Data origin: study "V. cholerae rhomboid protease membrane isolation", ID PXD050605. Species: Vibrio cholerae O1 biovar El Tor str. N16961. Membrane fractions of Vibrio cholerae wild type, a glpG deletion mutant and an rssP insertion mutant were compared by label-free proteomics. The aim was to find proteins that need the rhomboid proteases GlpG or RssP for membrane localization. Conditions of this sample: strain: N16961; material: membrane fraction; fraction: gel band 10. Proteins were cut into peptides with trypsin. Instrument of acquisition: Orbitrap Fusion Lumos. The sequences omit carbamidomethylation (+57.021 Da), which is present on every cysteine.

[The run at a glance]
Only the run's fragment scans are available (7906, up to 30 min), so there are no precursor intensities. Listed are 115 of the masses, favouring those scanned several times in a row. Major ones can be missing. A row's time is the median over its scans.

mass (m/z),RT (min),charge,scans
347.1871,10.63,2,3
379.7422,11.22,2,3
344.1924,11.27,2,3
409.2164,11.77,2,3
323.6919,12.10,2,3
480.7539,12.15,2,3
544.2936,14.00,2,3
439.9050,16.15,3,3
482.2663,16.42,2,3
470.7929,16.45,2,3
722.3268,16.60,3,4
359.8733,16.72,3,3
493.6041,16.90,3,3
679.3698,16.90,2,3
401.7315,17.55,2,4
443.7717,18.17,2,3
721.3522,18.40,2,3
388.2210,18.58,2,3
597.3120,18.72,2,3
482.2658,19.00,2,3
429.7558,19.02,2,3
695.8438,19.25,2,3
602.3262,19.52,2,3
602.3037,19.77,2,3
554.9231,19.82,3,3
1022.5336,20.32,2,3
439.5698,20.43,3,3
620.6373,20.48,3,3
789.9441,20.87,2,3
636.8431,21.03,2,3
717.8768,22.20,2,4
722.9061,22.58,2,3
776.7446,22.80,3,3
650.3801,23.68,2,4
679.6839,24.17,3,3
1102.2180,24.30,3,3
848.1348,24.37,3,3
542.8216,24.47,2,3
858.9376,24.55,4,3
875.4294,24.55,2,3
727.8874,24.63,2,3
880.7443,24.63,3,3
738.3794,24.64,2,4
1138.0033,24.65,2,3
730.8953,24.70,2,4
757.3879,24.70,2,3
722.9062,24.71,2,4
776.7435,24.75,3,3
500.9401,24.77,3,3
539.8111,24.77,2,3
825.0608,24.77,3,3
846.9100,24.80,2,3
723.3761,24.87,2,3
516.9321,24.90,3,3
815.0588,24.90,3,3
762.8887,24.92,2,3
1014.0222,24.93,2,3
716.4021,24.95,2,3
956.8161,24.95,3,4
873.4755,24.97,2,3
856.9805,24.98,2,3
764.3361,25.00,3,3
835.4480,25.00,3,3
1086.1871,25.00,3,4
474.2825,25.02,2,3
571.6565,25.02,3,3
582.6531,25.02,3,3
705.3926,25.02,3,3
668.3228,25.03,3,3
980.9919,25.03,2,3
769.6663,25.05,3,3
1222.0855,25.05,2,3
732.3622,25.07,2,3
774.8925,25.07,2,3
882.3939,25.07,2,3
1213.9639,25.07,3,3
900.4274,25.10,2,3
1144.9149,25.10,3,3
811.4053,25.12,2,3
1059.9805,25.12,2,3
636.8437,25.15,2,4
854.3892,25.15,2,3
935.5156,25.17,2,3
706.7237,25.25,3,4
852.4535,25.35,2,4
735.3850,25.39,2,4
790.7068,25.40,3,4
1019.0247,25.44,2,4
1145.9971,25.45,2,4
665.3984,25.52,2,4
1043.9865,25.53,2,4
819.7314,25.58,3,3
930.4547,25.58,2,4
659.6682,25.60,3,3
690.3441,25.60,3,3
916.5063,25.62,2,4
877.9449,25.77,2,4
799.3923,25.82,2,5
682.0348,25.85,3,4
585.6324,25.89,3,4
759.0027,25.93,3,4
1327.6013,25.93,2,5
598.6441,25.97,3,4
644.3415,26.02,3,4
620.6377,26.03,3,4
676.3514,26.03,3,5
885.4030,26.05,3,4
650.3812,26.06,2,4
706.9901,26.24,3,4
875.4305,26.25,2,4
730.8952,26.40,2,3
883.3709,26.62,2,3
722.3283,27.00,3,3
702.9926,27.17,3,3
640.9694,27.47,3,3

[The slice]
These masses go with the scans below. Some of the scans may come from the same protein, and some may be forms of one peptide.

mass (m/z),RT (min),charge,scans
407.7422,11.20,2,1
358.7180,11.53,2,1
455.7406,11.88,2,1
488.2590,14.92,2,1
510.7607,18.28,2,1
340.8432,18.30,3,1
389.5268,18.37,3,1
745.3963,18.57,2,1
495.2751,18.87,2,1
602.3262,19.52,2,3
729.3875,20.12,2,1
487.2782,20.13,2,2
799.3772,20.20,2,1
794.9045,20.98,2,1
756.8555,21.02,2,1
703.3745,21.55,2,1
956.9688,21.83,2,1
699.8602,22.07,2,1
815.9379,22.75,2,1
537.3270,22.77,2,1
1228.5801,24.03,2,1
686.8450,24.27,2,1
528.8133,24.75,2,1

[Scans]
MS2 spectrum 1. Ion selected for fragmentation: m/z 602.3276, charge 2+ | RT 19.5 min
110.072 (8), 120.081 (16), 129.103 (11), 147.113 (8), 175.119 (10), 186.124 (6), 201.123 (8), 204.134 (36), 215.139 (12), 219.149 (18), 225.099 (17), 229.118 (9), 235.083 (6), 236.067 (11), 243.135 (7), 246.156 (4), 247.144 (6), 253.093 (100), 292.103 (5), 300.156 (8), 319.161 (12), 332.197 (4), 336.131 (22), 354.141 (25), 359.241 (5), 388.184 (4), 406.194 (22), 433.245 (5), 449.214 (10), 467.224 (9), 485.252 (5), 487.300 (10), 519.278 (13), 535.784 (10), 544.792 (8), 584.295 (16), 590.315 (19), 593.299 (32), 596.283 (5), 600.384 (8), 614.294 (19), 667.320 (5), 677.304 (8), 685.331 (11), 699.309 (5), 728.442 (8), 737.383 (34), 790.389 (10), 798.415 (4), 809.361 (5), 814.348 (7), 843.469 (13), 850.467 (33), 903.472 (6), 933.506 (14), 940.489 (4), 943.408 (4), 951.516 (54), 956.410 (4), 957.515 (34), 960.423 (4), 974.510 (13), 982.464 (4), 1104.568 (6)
Sequence: VFNDQLQLAR
How sure: almost certain, 99%
Protein: Uncharacterized protein (VC_A0323, Q9KML4)
Fragment annotation:
ion	m/z
y1	175.119
y2	246.156
y3	359.241
y4	487.300
y5	600.384
y6	728.442
y7	843.469
y8	957.515
b2	247.144
b8-H2O	940.489
a2	219.149
immonium F	120.081
Likely also present: DHTLFALSDGK [z=2] - y1 147.113, y2 204.134, b2 253.093, y3 319.161, b3 354.141, y4 406.194, b4 467.224, y5 519.278, y6 590.315, b5 614.294, b6 685.331, y7 737.383, b7 798.415, y8 850.467, y9 951.516

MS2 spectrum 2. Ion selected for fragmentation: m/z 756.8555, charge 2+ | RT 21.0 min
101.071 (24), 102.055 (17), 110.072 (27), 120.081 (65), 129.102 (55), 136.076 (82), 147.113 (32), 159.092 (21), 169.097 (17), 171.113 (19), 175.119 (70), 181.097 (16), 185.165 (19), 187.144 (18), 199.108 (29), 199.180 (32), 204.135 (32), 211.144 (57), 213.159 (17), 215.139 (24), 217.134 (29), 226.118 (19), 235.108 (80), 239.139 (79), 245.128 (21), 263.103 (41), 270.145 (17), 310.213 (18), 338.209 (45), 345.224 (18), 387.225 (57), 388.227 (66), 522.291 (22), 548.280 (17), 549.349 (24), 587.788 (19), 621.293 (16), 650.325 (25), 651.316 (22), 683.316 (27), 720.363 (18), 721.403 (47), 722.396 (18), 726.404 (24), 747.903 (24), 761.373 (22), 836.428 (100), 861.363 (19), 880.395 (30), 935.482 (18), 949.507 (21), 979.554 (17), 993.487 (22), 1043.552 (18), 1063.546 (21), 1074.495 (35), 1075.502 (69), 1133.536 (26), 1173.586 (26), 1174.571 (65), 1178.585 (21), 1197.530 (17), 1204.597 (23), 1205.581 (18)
Sequence: not identified

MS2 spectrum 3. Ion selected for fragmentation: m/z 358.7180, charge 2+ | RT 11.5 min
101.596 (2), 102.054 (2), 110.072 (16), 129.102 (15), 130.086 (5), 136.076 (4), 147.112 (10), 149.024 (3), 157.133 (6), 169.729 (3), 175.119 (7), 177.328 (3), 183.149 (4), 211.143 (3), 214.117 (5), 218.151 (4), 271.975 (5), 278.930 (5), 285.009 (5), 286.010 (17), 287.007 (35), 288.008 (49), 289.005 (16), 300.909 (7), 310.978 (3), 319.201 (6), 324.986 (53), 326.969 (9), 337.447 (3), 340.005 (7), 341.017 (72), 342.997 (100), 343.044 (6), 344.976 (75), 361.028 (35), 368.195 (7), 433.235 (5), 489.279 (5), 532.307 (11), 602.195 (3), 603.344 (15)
Sequence: IAVNTAK
How sure: highly likely, 90%
Protein: RNA polymerase sigma-E factor (VC_2467, Q9KPA6)
Fragment annotation:
ion	m/z
y1	147.112
y2	218.151
y3	319.201
y4	433.235
y5	532.307
y6	603.344
y1-H2O	129.102
y1-NH3	130.086
a2	157.133

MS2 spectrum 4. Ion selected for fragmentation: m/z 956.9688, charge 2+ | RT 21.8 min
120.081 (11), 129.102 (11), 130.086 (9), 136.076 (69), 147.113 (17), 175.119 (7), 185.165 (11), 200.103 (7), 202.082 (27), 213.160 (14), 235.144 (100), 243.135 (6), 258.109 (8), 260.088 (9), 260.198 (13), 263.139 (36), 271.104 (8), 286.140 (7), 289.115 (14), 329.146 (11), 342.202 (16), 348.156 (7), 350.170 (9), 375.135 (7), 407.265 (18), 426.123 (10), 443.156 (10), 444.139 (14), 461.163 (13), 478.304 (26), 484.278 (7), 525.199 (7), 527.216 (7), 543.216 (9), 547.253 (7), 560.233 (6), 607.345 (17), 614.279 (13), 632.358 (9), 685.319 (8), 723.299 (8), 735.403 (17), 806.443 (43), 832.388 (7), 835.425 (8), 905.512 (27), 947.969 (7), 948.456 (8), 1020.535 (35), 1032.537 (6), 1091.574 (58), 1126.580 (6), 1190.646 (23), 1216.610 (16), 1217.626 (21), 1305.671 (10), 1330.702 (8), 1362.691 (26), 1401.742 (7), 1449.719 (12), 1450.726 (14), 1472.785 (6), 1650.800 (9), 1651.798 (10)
Sequence: YVSNSGDVADVAQEAFIK
How sure: almost certain, 99%
Protein: RNA polymerase sigma-E factor (VC_2467, Q9KPA6)
Fragment annotation:
ion	m/z
y1	147.113
y2	260.198
y3	407.265
y4	478.304
y5	607.345
y6	735.403
y7	806.443
y8	905.512
y9	1020.535
y10	1091.574
y11	1190.646
y12	1305.671
y13	1362.691
y14	1449.719
y16	1650.800
b2	263.139
b3	350.170
b7	723.299
y1-H2O	129.102
y1-NH3	130.086
a2	235.144
parent-H2O^2	947.969
parent-NH3^2	948.456
int(AQ)	200.103
int(SN)	202.082
int(QE)	258.109
int(SGD)	260.088
int(SNS-H2O)	271.104
int(DVA)	286.140
int(SNS)	289.115
int(AQE)	329.146
int(EAF)	348.156
immonium F	120.081
immonium Y	136.076
y14+i	1450.726
y16+i	1651.798

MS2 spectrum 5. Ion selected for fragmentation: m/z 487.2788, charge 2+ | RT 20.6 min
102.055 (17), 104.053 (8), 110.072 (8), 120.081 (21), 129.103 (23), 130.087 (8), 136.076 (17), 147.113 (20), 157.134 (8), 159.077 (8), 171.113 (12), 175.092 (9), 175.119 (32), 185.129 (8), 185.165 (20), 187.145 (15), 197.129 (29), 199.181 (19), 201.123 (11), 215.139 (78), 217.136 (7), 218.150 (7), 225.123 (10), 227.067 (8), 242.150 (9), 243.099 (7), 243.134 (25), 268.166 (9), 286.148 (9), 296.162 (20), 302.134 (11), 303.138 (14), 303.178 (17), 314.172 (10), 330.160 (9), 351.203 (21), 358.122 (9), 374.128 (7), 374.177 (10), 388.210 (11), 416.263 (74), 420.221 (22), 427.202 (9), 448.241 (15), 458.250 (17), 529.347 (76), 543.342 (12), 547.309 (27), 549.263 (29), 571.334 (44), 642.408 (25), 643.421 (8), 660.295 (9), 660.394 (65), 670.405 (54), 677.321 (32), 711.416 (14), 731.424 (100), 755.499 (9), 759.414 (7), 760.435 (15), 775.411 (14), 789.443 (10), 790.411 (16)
Sequence: ELAMILQR
How sure: almost certain, 99%
Protein: Ribosome-binding factor A (rbfA, Q9KU79)
Fragment annotation:
ion	m/z
y1	175.119
y2	303.178
y3	416.263
y4	529.347
y5	660.394
y6	731.424
b2	243.134
b3	314.172
y2-NH3	286.148
b2-H2O	225.123
b3-H2O	296.162
b4-H2O	427.202
a1	102.055
a2	215.139
int(LA-CO)	157.134
int(LA)	185.129
int(LQ)	242.150
immonium M	104.053

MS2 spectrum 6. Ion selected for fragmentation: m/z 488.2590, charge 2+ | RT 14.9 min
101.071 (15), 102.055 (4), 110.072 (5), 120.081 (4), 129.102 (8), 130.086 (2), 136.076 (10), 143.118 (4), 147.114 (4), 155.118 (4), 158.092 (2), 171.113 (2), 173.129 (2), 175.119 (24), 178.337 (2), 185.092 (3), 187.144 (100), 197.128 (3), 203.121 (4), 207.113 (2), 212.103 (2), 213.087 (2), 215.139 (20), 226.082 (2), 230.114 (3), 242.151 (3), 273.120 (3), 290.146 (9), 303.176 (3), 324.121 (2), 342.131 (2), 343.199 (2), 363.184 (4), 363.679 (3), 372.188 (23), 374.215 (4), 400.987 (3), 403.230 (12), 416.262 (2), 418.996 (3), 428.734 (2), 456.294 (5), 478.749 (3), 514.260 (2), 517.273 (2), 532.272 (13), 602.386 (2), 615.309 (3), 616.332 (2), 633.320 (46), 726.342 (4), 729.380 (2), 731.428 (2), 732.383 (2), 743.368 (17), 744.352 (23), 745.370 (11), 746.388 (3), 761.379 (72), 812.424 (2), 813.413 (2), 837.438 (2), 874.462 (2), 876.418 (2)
Sequence: TLQTEIDR
How sure: almost certain, 99%
Protein: FAD:protein FMN transferase (apbE, A5F5Y3)
Fragment annotation:
ion	m/z
y1	175.119
y2	290.146
y3	403.230
y4	532.272
y5	633.320
y6	761.379
y7	874.462
b2	215.139
b3	343.199
y1-NH3	158.092
y2-NH3	273.120
y4-H2O	514.260
y5-H2O	615.309
y6-H2O	743.368
y6-NH3	744.352
y6-H2O^2	372.188
y7-H2O^2	428.734
b2-H2O	197.128
a2	187.144
int(QT-H2O)	212.103
int(QT)	230.114
int(LQ)	242.151
immonium Q	101.071
immonium E	102.055

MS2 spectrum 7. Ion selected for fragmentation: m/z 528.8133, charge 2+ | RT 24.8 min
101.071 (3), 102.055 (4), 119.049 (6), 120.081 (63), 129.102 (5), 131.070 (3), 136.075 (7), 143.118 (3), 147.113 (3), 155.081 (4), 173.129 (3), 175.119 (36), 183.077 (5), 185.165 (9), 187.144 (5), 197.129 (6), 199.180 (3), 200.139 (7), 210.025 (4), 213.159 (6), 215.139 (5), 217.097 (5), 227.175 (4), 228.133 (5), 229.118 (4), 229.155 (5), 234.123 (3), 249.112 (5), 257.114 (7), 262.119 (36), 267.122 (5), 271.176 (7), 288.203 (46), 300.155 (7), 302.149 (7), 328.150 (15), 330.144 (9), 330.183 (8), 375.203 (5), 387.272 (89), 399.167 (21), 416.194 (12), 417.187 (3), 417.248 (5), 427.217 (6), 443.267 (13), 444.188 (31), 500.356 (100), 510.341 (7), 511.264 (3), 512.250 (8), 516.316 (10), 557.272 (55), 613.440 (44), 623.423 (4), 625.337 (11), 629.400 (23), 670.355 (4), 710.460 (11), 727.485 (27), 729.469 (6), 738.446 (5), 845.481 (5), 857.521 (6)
Sequence: (pyro)-QAFNLLVLR
How sure: almost certain, 99%
Protein: RNA polymerase sigma-E factor (VC_2467, Q9KPA6)
Fragment annotation:
ion	m/z
y1	175.119
y2	288.203
y3	387.272
y4	500.356
y5	613.440
y6	727.485
b2	183.077
b3	330.144
b4	444.188
b5	557.272
b6	670.355
y2-NH3	271.176
y6-NH3	710.460
y7-NH3	857.521
a2	155.081
a3	302.149
a4	416.194
int(LV-CO)	185.165
int(LL-CO)	199.180
int(NL-CO)	200.139
int(LV)	213.159
int(LL)	227.175
int(NL)	228.133
int(FN-CO)	234.123
int(FN)	262.119
int(FNL)	375.203
immonium Q	101.071
immonium F	120.081

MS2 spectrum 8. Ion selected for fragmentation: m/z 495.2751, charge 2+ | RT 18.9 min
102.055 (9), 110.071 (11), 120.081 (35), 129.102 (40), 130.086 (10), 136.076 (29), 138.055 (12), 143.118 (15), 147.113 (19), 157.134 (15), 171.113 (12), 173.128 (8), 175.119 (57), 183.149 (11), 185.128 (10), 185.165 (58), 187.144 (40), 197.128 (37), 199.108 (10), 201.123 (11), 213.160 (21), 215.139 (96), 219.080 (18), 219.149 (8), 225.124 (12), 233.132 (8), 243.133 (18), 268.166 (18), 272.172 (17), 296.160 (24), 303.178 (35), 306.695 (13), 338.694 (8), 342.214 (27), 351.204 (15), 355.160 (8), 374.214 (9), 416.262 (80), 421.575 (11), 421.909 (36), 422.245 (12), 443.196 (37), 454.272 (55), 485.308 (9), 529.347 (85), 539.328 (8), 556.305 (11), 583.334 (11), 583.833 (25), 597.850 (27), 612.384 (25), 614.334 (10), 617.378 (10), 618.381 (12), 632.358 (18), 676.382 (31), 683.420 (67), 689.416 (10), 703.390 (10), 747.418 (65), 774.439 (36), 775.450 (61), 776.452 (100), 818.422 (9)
Compared with scan 5, this peptide measures about 15.99 Da heavier. Recurring here: that scan's b2, y1, y2, y3 and y4. Shifted by that mass: that scan's y5 to 676.382, y6 to 747.418.
Sequence: ELAM(ox)ILQR
How sure: almost certain, 99%
Protein: Ribosome-binding factor A (rbfA, Q9KU79)
Fragment annotation:
ion	m/z
y1	175.119
y2	303.178
y3	416.262
y4	529.347
y5	676.382
y5^2	338.694
y6	747.418
y6^2	374.214
b2	243.133
y5-CH4SO	612.384
y5-CH4SO^2	306.695
y6-CH4SO	683.420
y6-CH4SO^2	342.214
y7-NH3^2	422.245
b2-H2O	225.124
b3-H2O	296.160
b4-H2O	443.196
a1	102.055
a2	215.139

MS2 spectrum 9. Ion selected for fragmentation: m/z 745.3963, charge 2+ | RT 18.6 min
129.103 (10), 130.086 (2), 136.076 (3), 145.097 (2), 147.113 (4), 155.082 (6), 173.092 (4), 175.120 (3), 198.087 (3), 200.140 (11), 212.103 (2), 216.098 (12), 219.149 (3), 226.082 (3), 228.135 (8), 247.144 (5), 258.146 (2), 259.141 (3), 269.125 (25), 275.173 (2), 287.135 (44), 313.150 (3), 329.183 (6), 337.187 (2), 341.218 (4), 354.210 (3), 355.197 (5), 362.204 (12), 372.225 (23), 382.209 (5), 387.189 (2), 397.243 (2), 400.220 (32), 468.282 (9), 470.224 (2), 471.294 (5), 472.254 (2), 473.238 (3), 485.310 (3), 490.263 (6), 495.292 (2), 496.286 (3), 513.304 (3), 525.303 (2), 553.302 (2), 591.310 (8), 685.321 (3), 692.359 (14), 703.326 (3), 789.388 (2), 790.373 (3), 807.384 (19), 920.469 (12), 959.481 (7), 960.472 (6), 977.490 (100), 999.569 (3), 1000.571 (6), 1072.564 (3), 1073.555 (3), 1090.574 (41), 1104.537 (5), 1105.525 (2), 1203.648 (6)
Sequence: ATNLIGLDTTQSQK
How sure: almost certain, 99%
Protein: DPS family protein (VC_0139, Q9KVK4)
Fragment annotation:
ion	m/z
y1	147.113
y2	275.173
y3	362.204
y4	490.263
y5	591.310
y6	692.359
y7	807.384
y8	920.469
y9	977.490
y10	1090.574
y11	1203.648
b2	173.092
b3	287.135
b4	400.220
b5	513.304
y1-H2O	129.103
y1-NH3	130.086
y2-NH3	258.146
y4-H2O	472.254
y4-NH3	473.238
y9-H2O	959.481
y9-NH3	960.472
y10-H2O	1072.564
y10-NH3	1073.555
b2-H2O	155.082
b3-H2O	269.125
b4-H2O	382.209
b5-H2O	495.292
b6-NH3	553.302
a2	145.097
a3	259.141
a4	372.225
a5	485.310
int(TN-H2O)	198.087
int(NL-CO)	200.140
int(TN)	216.098
int(NL)	228.135
int(TNL)	329.183
int(NLI)	341.218
int(GLDT)	387.189

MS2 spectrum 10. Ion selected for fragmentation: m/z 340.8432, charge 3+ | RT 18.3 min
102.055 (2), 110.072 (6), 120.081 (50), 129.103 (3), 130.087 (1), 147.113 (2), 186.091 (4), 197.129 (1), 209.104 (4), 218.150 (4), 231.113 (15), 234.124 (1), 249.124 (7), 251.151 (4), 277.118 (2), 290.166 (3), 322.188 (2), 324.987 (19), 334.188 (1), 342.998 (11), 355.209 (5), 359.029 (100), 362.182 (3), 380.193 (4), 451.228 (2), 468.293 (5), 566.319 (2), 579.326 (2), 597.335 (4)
Sequence: EFFELHAK
How sure: almost certain, 99%
Protein: DPS family protein (VC_0139, Q9KVK4)
Fragment annotation:
ion	m/z
y1	147.113
y2	218.150
y3	355.209
y4	468.293
y5	597.335
b2	277.118
y1-H2O	129.103
y1-NH3	130.087
y5-H2O	579.326
y5-H2O^2	290.166
a1	102.055
a2	249.124
int(LHA)	322.188
int(ELH-H2O)	362.182
int(ELH)	380.193
int(ELHA)	451.228
immonium H	110.072
immonium F	120.081

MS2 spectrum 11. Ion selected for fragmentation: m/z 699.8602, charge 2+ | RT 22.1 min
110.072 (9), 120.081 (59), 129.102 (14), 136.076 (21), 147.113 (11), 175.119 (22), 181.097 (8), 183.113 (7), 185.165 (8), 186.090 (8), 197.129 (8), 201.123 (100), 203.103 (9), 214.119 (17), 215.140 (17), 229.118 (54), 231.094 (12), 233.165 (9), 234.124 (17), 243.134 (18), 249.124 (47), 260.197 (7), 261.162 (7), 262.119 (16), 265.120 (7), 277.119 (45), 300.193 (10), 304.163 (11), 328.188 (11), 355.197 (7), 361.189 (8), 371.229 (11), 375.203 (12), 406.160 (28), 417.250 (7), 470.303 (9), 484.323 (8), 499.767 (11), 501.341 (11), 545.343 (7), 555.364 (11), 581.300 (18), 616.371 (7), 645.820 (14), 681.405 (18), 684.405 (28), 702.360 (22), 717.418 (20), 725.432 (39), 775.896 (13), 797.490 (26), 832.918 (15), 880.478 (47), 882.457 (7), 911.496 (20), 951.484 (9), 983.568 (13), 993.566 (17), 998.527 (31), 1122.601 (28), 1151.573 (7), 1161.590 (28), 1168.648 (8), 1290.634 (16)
Sequence: FEEIYTDLQLK
How sure: almost certain, 99%
Protein: DPS family protein (VC_0139, Q9KVK4)
Fragment annotation:
ion	m/z
y1	147.113
y2	260.197
y4	501.341
y5	616.371
y6	717.418
y7	880.478
y8	993.566
y9	1122.601
b2	277.119
b3	406.160
y1-H2O	129.102
y3-NH3	371.229
a2	249.124
immonium F	120.081
immonium Y	136.076

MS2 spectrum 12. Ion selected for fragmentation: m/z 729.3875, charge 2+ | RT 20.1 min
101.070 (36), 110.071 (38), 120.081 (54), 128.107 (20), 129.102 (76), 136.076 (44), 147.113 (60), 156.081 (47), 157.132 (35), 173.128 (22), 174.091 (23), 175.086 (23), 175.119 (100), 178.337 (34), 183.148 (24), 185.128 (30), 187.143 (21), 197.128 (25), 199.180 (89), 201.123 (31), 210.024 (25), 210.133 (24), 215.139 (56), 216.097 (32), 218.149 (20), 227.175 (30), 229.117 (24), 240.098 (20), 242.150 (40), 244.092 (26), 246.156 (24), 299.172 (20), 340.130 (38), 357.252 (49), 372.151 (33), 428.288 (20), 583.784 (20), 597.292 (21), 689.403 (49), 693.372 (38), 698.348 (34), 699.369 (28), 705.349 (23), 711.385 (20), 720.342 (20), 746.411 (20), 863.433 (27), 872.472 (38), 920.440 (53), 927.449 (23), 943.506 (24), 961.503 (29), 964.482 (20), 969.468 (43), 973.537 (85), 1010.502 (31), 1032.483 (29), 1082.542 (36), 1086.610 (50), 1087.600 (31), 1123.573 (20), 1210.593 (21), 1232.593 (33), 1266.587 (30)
Sequence: NEQLTDQVLIER
How sure: highly likely, 90%
Protein: RNA polymerase sigma-E factor (VC_2467, Q9KPA6)
Fragment annotation:
ion	m/z
y1	175.119
y7	872.472
y8	973.537
y9	1086.610
b2	244.092
b3	372.151
a2	216.097
immonium Q	101.070

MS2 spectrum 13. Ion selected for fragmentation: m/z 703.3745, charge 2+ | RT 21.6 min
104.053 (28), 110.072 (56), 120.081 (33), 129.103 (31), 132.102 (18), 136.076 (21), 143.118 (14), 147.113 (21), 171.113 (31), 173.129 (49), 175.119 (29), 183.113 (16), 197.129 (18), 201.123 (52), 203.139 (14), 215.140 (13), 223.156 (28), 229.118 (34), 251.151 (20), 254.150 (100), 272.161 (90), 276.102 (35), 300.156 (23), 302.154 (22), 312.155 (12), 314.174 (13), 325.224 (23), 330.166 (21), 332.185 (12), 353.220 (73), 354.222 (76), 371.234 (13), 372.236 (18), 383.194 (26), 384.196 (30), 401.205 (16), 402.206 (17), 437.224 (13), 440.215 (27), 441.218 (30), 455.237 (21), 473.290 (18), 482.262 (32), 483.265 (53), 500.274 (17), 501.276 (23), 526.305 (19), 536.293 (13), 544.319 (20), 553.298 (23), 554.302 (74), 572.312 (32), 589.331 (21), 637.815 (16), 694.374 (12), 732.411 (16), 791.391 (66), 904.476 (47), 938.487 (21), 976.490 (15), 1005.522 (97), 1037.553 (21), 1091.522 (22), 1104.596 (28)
Sequence: LGMVTISDVEVSR
How sure: almost certain, 99%
Protein: Ribosome-binding factor A (rbfA, Q9KU79)
Fragment annotation:
ion	m/z
y1	175.119
y5	589.331
y7	791.391
y8	904.476
y9	1005.522
y10	1104.596
b2	171.113
b3	302.154
a2	143.118
parent-H2O^2	694.374
immonium M	104.053

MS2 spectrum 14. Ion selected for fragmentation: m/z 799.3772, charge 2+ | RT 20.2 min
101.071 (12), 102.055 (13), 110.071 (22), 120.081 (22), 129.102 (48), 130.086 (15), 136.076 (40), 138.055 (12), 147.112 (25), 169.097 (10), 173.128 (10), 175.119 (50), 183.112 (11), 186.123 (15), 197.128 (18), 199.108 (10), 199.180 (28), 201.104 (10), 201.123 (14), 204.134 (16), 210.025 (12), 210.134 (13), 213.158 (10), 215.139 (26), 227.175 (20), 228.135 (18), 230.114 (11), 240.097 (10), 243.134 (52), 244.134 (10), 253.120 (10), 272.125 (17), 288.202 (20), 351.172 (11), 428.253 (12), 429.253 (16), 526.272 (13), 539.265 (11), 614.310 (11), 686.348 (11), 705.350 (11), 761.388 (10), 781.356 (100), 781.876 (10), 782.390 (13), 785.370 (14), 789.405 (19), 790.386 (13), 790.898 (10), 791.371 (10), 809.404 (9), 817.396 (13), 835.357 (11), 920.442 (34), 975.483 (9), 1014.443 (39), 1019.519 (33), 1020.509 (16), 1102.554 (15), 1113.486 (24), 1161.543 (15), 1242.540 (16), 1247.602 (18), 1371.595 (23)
Sequence: LLEEVNDQMSTYR
How sure: almost certain, 99%
Protein: FAD:protein FMN transferase (apbE, A5F5Y3)
Fragment annotation:
ion	m/z
y1	175.119
y4	526.272
y6	785.370
y8	1014.443
y9	1113.486
y10	1242.540
y11	1371.595
b2	227.175
a2	199.180
parent-H2O^2	790.386
immonium Q	101.071
immonium E	102.055
immonium Y	136.076

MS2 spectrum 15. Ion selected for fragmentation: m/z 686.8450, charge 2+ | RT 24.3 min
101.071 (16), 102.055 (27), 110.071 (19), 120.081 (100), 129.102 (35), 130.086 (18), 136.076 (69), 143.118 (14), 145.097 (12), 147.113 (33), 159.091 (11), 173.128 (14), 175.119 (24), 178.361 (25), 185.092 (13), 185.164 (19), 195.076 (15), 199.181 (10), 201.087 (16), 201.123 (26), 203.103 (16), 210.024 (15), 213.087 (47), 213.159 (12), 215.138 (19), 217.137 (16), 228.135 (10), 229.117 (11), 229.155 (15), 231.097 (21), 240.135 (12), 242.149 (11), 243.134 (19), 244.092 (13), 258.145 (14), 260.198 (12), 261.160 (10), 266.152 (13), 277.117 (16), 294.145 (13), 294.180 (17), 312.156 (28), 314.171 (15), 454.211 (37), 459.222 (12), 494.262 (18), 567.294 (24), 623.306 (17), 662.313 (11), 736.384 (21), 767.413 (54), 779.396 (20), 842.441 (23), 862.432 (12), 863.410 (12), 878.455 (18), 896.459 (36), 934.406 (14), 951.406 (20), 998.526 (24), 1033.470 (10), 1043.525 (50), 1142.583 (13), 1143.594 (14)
Sequence: ETVFESLLCFK
How sure: almost certain, 99%
Protein: Delta-aminolevulinic acid dehydratase (VC_0105, Q9KVN6)
Fragment annotation:
ion	m/z
y1	147.113
y2	294.180
y3	454.211
y4	567.294
y6	767.413
y7	896.459
y8	1043.525
y9	1142.583
b2	231.097
y1-H2O	129.102
y1-NH3	130.086
b2-H2O	213.087
b3-H2O	312.156
b4-H2O	459.222
a1	102.055
a2	203.103
int(TV-CO)	173.128
int(TV)	201.123
int(FE)	277.117
immonium F	120.081
y9+i	1143.594

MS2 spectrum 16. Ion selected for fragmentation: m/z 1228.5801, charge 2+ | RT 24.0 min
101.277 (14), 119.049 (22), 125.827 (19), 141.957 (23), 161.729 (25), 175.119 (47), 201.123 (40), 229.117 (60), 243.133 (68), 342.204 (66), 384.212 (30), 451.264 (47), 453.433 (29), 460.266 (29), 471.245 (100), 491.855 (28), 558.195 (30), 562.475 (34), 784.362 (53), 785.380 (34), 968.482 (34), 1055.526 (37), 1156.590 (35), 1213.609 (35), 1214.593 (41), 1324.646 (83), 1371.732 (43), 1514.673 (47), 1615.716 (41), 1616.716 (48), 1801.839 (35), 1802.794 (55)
Sequence: DILELAGETGDEGTSALMSDYIR
How sure: almost certain, 99%
Protein: DPS family protein (VC_0139, Q9KVK4)
Fragment annotation:
ion	m/z
y1	175.119
y3	451.264
y6	784.362
y8	968.482
y9	1055.526
y14	1514.673
y15	1615.716
b2	229.117
b3	342.204
b4	471.245
a2	201.123
int(LE)	243.133
y15+i	1616.716

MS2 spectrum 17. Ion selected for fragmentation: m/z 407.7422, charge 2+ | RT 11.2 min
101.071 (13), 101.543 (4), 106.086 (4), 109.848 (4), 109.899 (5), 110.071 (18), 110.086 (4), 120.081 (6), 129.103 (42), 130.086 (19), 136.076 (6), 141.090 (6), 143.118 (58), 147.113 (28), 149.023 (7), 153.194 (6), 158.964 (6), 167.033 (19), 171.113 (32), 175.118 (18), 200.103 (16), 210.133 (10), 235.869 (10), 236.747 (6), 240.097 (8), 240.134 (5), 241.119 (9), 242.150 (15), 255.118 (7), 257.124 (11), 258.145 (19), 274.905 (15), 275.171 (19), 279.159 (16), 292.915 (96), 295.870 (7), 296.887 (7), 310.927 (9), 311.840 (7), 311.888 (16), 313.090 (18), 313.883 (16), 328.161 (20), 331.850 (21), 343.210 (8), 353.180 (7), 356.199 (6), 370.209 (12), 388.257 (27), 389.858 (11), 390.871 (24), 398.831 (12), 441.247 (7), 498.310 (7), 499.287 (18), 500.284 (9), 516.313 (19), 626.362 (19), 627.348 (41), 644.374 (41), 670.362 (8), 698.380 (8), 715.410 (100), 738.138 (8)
Sequence: VAQQLQK
How sure: almost certain, 99%
Protein: Ribosome-binding factor A (rbfA, Q9KU79)
Fragment annotation:
ion	m/z
y1	147.113
y2	275.171
y3	388.257
y4	516.313
y5	644.374
y6	715.410
b2	171.113
y1-H2O	129.103
y1-NH3	130.086
y2-NH3	258.145
y4-NH3	499.287
y5-NH3	627.348
y6-NH3	698.380
a2	143.118
int(AQQ)	328.161
int(QQL)	370.209
int(AQQL)	441.247
immonium Q	101.071

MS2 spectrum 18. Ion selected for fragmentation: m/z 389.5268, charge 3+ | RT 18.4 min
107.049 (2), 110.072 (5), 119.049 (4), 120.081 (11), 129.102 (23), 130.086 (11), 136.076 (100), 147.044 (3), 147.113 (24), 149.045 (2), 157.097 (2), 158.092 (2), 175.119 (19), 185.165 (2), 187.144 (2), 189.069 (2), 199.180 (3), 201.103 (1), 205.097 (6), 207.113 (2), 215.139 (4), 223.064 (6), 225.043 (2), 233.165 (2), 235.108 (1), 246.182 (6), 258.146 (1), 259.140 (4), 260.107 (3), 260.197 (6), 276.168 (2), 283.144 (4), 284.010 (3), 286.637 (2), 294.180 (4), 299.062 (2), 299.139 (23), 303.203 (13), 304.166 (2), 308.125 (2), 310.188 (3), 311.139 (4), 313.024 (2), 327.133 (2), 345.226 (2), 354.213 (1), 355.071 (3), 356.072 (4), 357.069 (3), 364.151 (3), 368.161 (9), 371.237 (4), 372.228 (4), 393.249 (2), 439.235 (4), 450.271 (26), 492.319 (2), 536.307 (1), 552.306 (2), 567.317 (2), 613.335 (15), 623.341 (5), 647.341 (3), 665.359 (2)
Sequence: PMHSFSGYLK
How sure: less likely, 30%
Could also be: none of these (more likely than not, 70%)
Protein: DPS family protein (VC_0139, Q9KVK4), if the peptide is right
Fragment annotation:
ion	m/z
y1	147.113
y2	260.197
y5	567.317
y1-H2O	129.102
y1-NH3	130.086
a2	201.103
int(SGY)	308.125
immonium H	110.072
immonium F	120.081
immonium Y	136.076

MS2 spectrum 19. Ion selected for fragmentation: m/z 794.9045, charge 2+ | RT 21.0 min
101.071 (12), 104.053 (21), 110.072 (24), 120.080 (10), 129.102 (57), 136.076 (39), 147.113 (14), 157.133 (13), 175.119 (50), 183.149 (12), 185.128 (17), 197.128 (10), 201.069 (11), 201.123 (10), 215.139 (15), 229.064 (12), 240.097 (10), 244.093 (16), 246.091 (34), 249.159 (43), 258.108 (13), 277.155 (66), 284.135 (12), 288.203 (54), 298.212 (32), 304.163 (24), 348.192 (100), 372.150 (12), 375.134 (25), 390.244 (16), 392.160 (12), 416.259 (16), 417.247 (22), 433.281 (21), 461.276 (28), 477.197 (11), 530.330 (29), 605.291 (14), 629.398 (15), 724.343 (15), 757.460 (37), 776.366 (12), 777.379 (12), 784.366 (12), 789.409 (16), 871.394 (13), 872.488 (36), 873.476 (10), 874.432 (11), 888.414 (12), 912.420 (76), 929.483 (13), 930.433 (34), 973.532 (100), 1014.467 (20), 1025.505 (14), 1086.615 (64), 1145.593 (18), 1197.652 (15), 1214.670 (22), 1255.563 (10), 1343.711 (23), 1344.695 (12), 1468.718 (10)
Relative to scan 12, the neutral mass is about 131.03 Da heavier. Shared peaks include that scan's y1, y7, y8 and y9. Moved by the same mass: scan 12's b2 to 375.134 (b3 here).
Sequence: MNEQLTDQVLIER
How sure: almost certain, 99%
Protein: RNA polymerase sigma-E factor (VC_2467, Q9KPA6)
Fragment annotation:
ion	m/z
y1	175.119
y2	304.163
y3	417.247
y4	530.330
y5	629.398
y6	757.460
y7	872.488
y8	973.532
y9	1086.615
y10	1214.670
y11	1343.711
b2	246.091
b3	375.134
y10-NH3	1197.652
b2-NH3	229.064
int(NEQ)	372.150
immonium Q	101.071
immonium M	104.053

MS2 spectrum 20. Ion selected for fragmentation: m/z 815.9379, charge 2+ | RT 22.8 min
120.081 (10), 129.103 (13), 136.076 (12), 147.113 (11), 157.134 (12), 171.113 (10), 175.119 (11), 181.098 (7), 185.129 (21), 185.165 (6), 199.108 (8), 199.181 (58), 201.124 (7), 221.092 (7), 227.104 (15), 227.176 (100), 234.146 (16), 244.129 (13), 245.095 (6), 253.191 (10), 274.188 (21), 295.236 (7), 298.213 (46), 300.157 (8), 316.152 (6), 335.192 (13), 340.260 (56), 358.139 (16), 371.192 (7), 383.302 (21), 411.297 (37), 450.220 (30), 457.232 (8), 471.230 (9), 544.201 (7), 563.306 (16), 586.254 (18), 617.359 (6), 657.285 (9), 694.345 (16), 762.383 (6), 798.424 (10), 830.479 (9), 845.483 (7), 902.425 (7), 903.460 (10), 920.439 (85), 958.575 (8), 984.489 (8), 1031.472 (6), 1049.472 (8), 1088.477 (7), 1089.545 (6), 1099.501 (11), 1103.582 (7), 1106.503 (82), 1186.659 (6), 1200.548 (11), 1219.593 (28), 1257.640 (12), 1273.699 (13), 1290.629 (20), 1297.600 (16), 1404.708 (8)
Sequence: LLLAIGEPEMIDTSK with an M+1 precursor
How sure: highly likely, 90%
Protein: Serine/threonine kinase YeaG (VC_1872, Q9KQX5)
Fragment annotation:
ion	m/z
y1	147.113
y2	234.146
y3	335.192
y4	450.220
y5	563.306
y6	694.345
y8	920.439
y9	1049.472
y10	1106.503
y11	1219.593
y12	1290.629
b2	227.176
b3	340.260
b4	411.297
y1-H2O	129.103
y8-H2O	902.425
y9-H2O	1031.472
a2	199.181
a4	383.302
int(LA-CO)	157.134
int(IG)	171.113
int(LA)	185.129
int(EP-CO)	199.108
int(EP)	227.104
int(LLA)	298.213
int(IGE)	300.157
int(AIGE)	371.192
int(PEMI)	471.230
int(PEMID)	586.254

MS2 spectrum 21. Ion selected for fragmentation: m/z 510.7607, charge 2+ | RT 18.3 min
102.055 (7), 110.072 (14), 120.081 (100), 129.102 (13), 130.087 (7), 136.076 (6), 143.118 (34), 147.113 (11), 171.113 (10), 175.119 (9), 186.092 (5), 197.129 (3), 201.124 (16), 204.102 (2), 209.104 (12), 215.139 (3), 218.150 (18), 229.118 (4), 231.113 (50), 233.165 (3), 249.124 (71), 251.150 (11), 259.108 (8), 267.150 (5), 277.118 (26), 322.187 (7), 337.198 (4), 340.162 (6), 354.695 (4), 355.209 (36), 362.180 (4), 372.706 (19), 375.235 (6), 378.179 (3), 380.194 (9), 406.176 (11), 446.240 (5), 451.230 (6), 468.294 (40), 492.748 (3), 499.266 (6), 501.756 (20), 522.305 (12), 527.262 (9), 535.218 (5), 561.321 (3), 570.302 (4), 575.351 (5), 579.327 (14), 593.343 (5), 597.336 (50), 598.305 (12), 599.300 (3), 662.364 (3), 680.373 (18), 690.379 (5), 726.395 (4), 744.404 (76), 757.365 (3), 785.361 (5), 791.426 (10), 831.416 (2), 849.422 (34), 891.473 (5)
Same neutral mass as scan 10, in a different charge state and at about the same time. Recurring here: that scan's b2, y1, y2, y3, y4 and y5.
Sequence: EFFELHAK
How sure: almost certain, 99%
Protein: DPS family protein (VC_0139, Q9KVK4)
Fragment annotation:
ion	m/z
y1	147.113
y2	218.150
y3	355.209
y4	468.294
y5	597.336
y6	744.404
y6^2	372.706
y7	891.473
y7^2	446.240
b2	277.118
y1-H2O	129.102
y1-NH3	130.087
y2-NH3	201.124
y3-H2O	337.198
y5-H2O	579.327
y6-H2O	726.395
b2-H2O	259.108
b3-H2O	406.176
b4-H2O	535.218
b6-H2O	785.361
a1	102.055
a2	249.124
parent-H2O^2	501.756
int(HA)	209.104
int(LH)	251.150
int(LHA)	322.187
int(ELH-H2O)	362.180
int(ELH)	380.194
int(ELHA)	451.230
int(FELH)	527.262
immonium H	110.072
immonium F	120.081

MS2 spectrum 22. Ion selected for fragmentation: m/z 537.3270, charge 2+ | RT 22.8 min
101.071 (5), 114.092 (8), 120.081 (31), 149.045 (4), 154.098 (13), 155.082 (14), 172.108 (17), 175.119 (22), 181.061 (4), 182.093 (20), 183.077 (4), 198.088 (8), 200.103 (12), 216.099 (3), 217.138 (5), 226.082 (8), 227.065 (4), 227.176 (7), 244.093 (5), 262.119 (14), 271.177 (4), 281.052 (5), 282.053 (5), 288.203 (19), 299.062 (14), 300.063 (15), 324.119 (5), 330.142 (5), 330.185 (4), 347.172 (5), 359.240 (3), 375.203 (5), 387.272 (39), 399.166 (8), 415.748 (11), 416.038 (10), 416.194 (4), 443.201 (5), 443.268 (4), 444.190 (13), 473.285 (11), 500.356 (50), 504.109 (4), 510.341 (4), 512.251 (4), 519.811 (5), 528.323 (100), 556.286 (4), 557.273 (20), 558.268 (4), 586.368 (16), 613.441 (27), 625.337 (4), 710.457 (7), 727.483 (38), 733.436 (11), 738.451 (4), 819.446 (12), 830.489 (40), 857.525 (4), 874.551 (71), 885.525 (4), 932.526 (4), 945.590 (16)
Compared with scan 7, this peptide measures about 17.03 Da heavier. Shared peaks include that scan's y1, y2, y3, y4, y5 and y6. Shifted by that mass: that scan's b2 to 200.103, b3 to 347.172.
Sequence: QAFNLLVLR
How sure: almost certain, 99%
Protein: RNA polymerase sigma-E factor (VC_2467, Q9KPA6)
Fragment annotation:
ion	m/z
y1	175.119
y2	288.203
y3	387.272
y4	500.356
y5	613.441
y6	727.483
y7	874.551
y8	945.590
b2	200.103
b3	347.172
y2-NH3	271.177
y6-NH3	710.457
y7-NH3	857.525
b2-H2O	182.093
b2-NH3	183.077
b3-NH3	330.142
b4-H2O	443.201
b4-NH3	444.190
b5-H2O	556.286
b5-NH3	557.273
a1	101.071
a2	172.108
parent-H2O^2	528.323
int(LL)	227.176
int(FN)	262.119
int(FNL)	375.203
immonium F	120.081

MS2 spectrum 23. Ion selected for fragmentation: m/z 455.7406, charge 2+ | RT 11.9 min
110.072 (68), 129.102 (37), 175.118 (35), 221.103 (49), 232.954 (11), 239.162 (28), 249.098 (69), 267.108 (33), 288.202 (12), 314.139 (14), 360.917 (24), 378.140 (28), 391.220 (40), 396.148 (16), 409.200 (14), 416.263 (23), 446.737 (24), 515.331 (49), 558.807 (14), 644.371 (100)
Sequence: EHEVQIR
How sure: almost certain, 99%
Protein: Ribosome-binding factor A (rbfA, Q9KU79)
Fragment annotation:
ion	m/z
y1	175.118
y2	288.202
y3	416.263
y4	515.331
y5	644.371
y6^2	391.220
b2	267.108
b3	396.148
b2-H2O	249.098
b3-H2O	378.140
parent-H2O^2	446.737
immonium H	110.072

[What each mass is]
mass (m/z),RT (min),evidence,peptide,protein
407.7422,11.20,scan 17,VAQQLQK,rbfA
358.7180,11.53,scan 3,IAVNTAK,RNA polymerase sigma-E factor (Q9KPA6)
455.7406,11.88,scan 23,EHEVQIR,rbfA
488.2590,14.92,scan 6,TLQTEIDR,apbE
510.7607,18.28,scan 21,EFFELHAK,DPS family protein (Q9KVK4)
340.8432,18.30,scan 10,EFFELHAK,DPS family protein (Q9KVK4)
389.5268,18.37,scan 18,PMHSFSGYLK (only a guess),"DPS family protein (Q9KVK4), if the peptide is right"
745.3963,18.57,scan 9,ATNLIGLDTTQSQK,DPS family protein (Q9KVK4)
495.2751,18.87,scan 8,ELAM(ox)ILQR,rbfA
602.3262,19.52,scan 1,VFNDQLQLAR,Uncharacterized protein (Q9KML4)
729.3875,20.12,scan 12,NEQLTDQVLIER,RNA polymerase sigma-E factor (Q9KPA6)
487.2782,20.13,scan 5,ELAMILQR,rbfA
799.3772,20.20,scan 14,LLEEVNDQMSTYR,apbE
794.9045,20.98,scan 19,MNEQLTDQVLIER,RNA polymerase sigma-E factor (Q9KPA6)
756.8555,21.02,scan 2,not assigned,-
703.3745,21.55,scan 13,LGMVTISDVEVSR,rbfA
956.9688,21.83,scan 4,YVSNSGDVADVAQEAFIK,RNA polymerase sigma-E factor (Q9KPA6)
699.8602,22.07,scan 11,FEEIYTDLQLK,DPS family protein (Q9KVK4)
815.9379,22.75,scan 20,LLLAIGEPEMIDTSK with an M+1 precursor,Serine/threonine kinase YeaG (Q9KQX5)
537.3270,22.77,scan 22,QAFNLLVLR,RNA polymerase sigma-E factor (Q9KPA6)
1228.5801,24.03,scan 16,DILELAGETGDEGTSALMSDYIR,DPS family protein (Q9KVK4)
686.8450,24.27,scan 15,ETVFESLLCFK,Delta-aminolevulinic acid dehydratase (Q9KVN6)
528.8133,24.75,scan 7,(pyro)-QAFNLLVLR,RNA polymerase sigma-E factor (Q9KPA6)

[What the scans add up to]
- Scans 3, 4, 7, 12, 19 and 22: 5 peptides of RNA polymerase sigma-E factor (VC_2467, Q9KPA6). These scans cover residues 1-13, 20-28, 40-57 and 78-84 of its 190 residues.
- Scans 5, 8, 13, 17 and 23: 4 peptides of Ribosome-binding factor A (rbfA, Q9KU79). These scans cover residues 11-25, 32-44 and 72-78 of its 132 residues.
- Scans 6 and 14: 2 peptides of FAD:protein FMN transferase (apbE, A5F5Y3). These scans cover residues 50-70 of its 334 residues.
- Scans 9, 10, 11, 16 and 21: 4 peptides of DPS family protein (VC_0139, Q9KVK4). These scans cover residues 2-15, 45-63 and 120-142 of its 156 residues. Scan 18 may belong here too.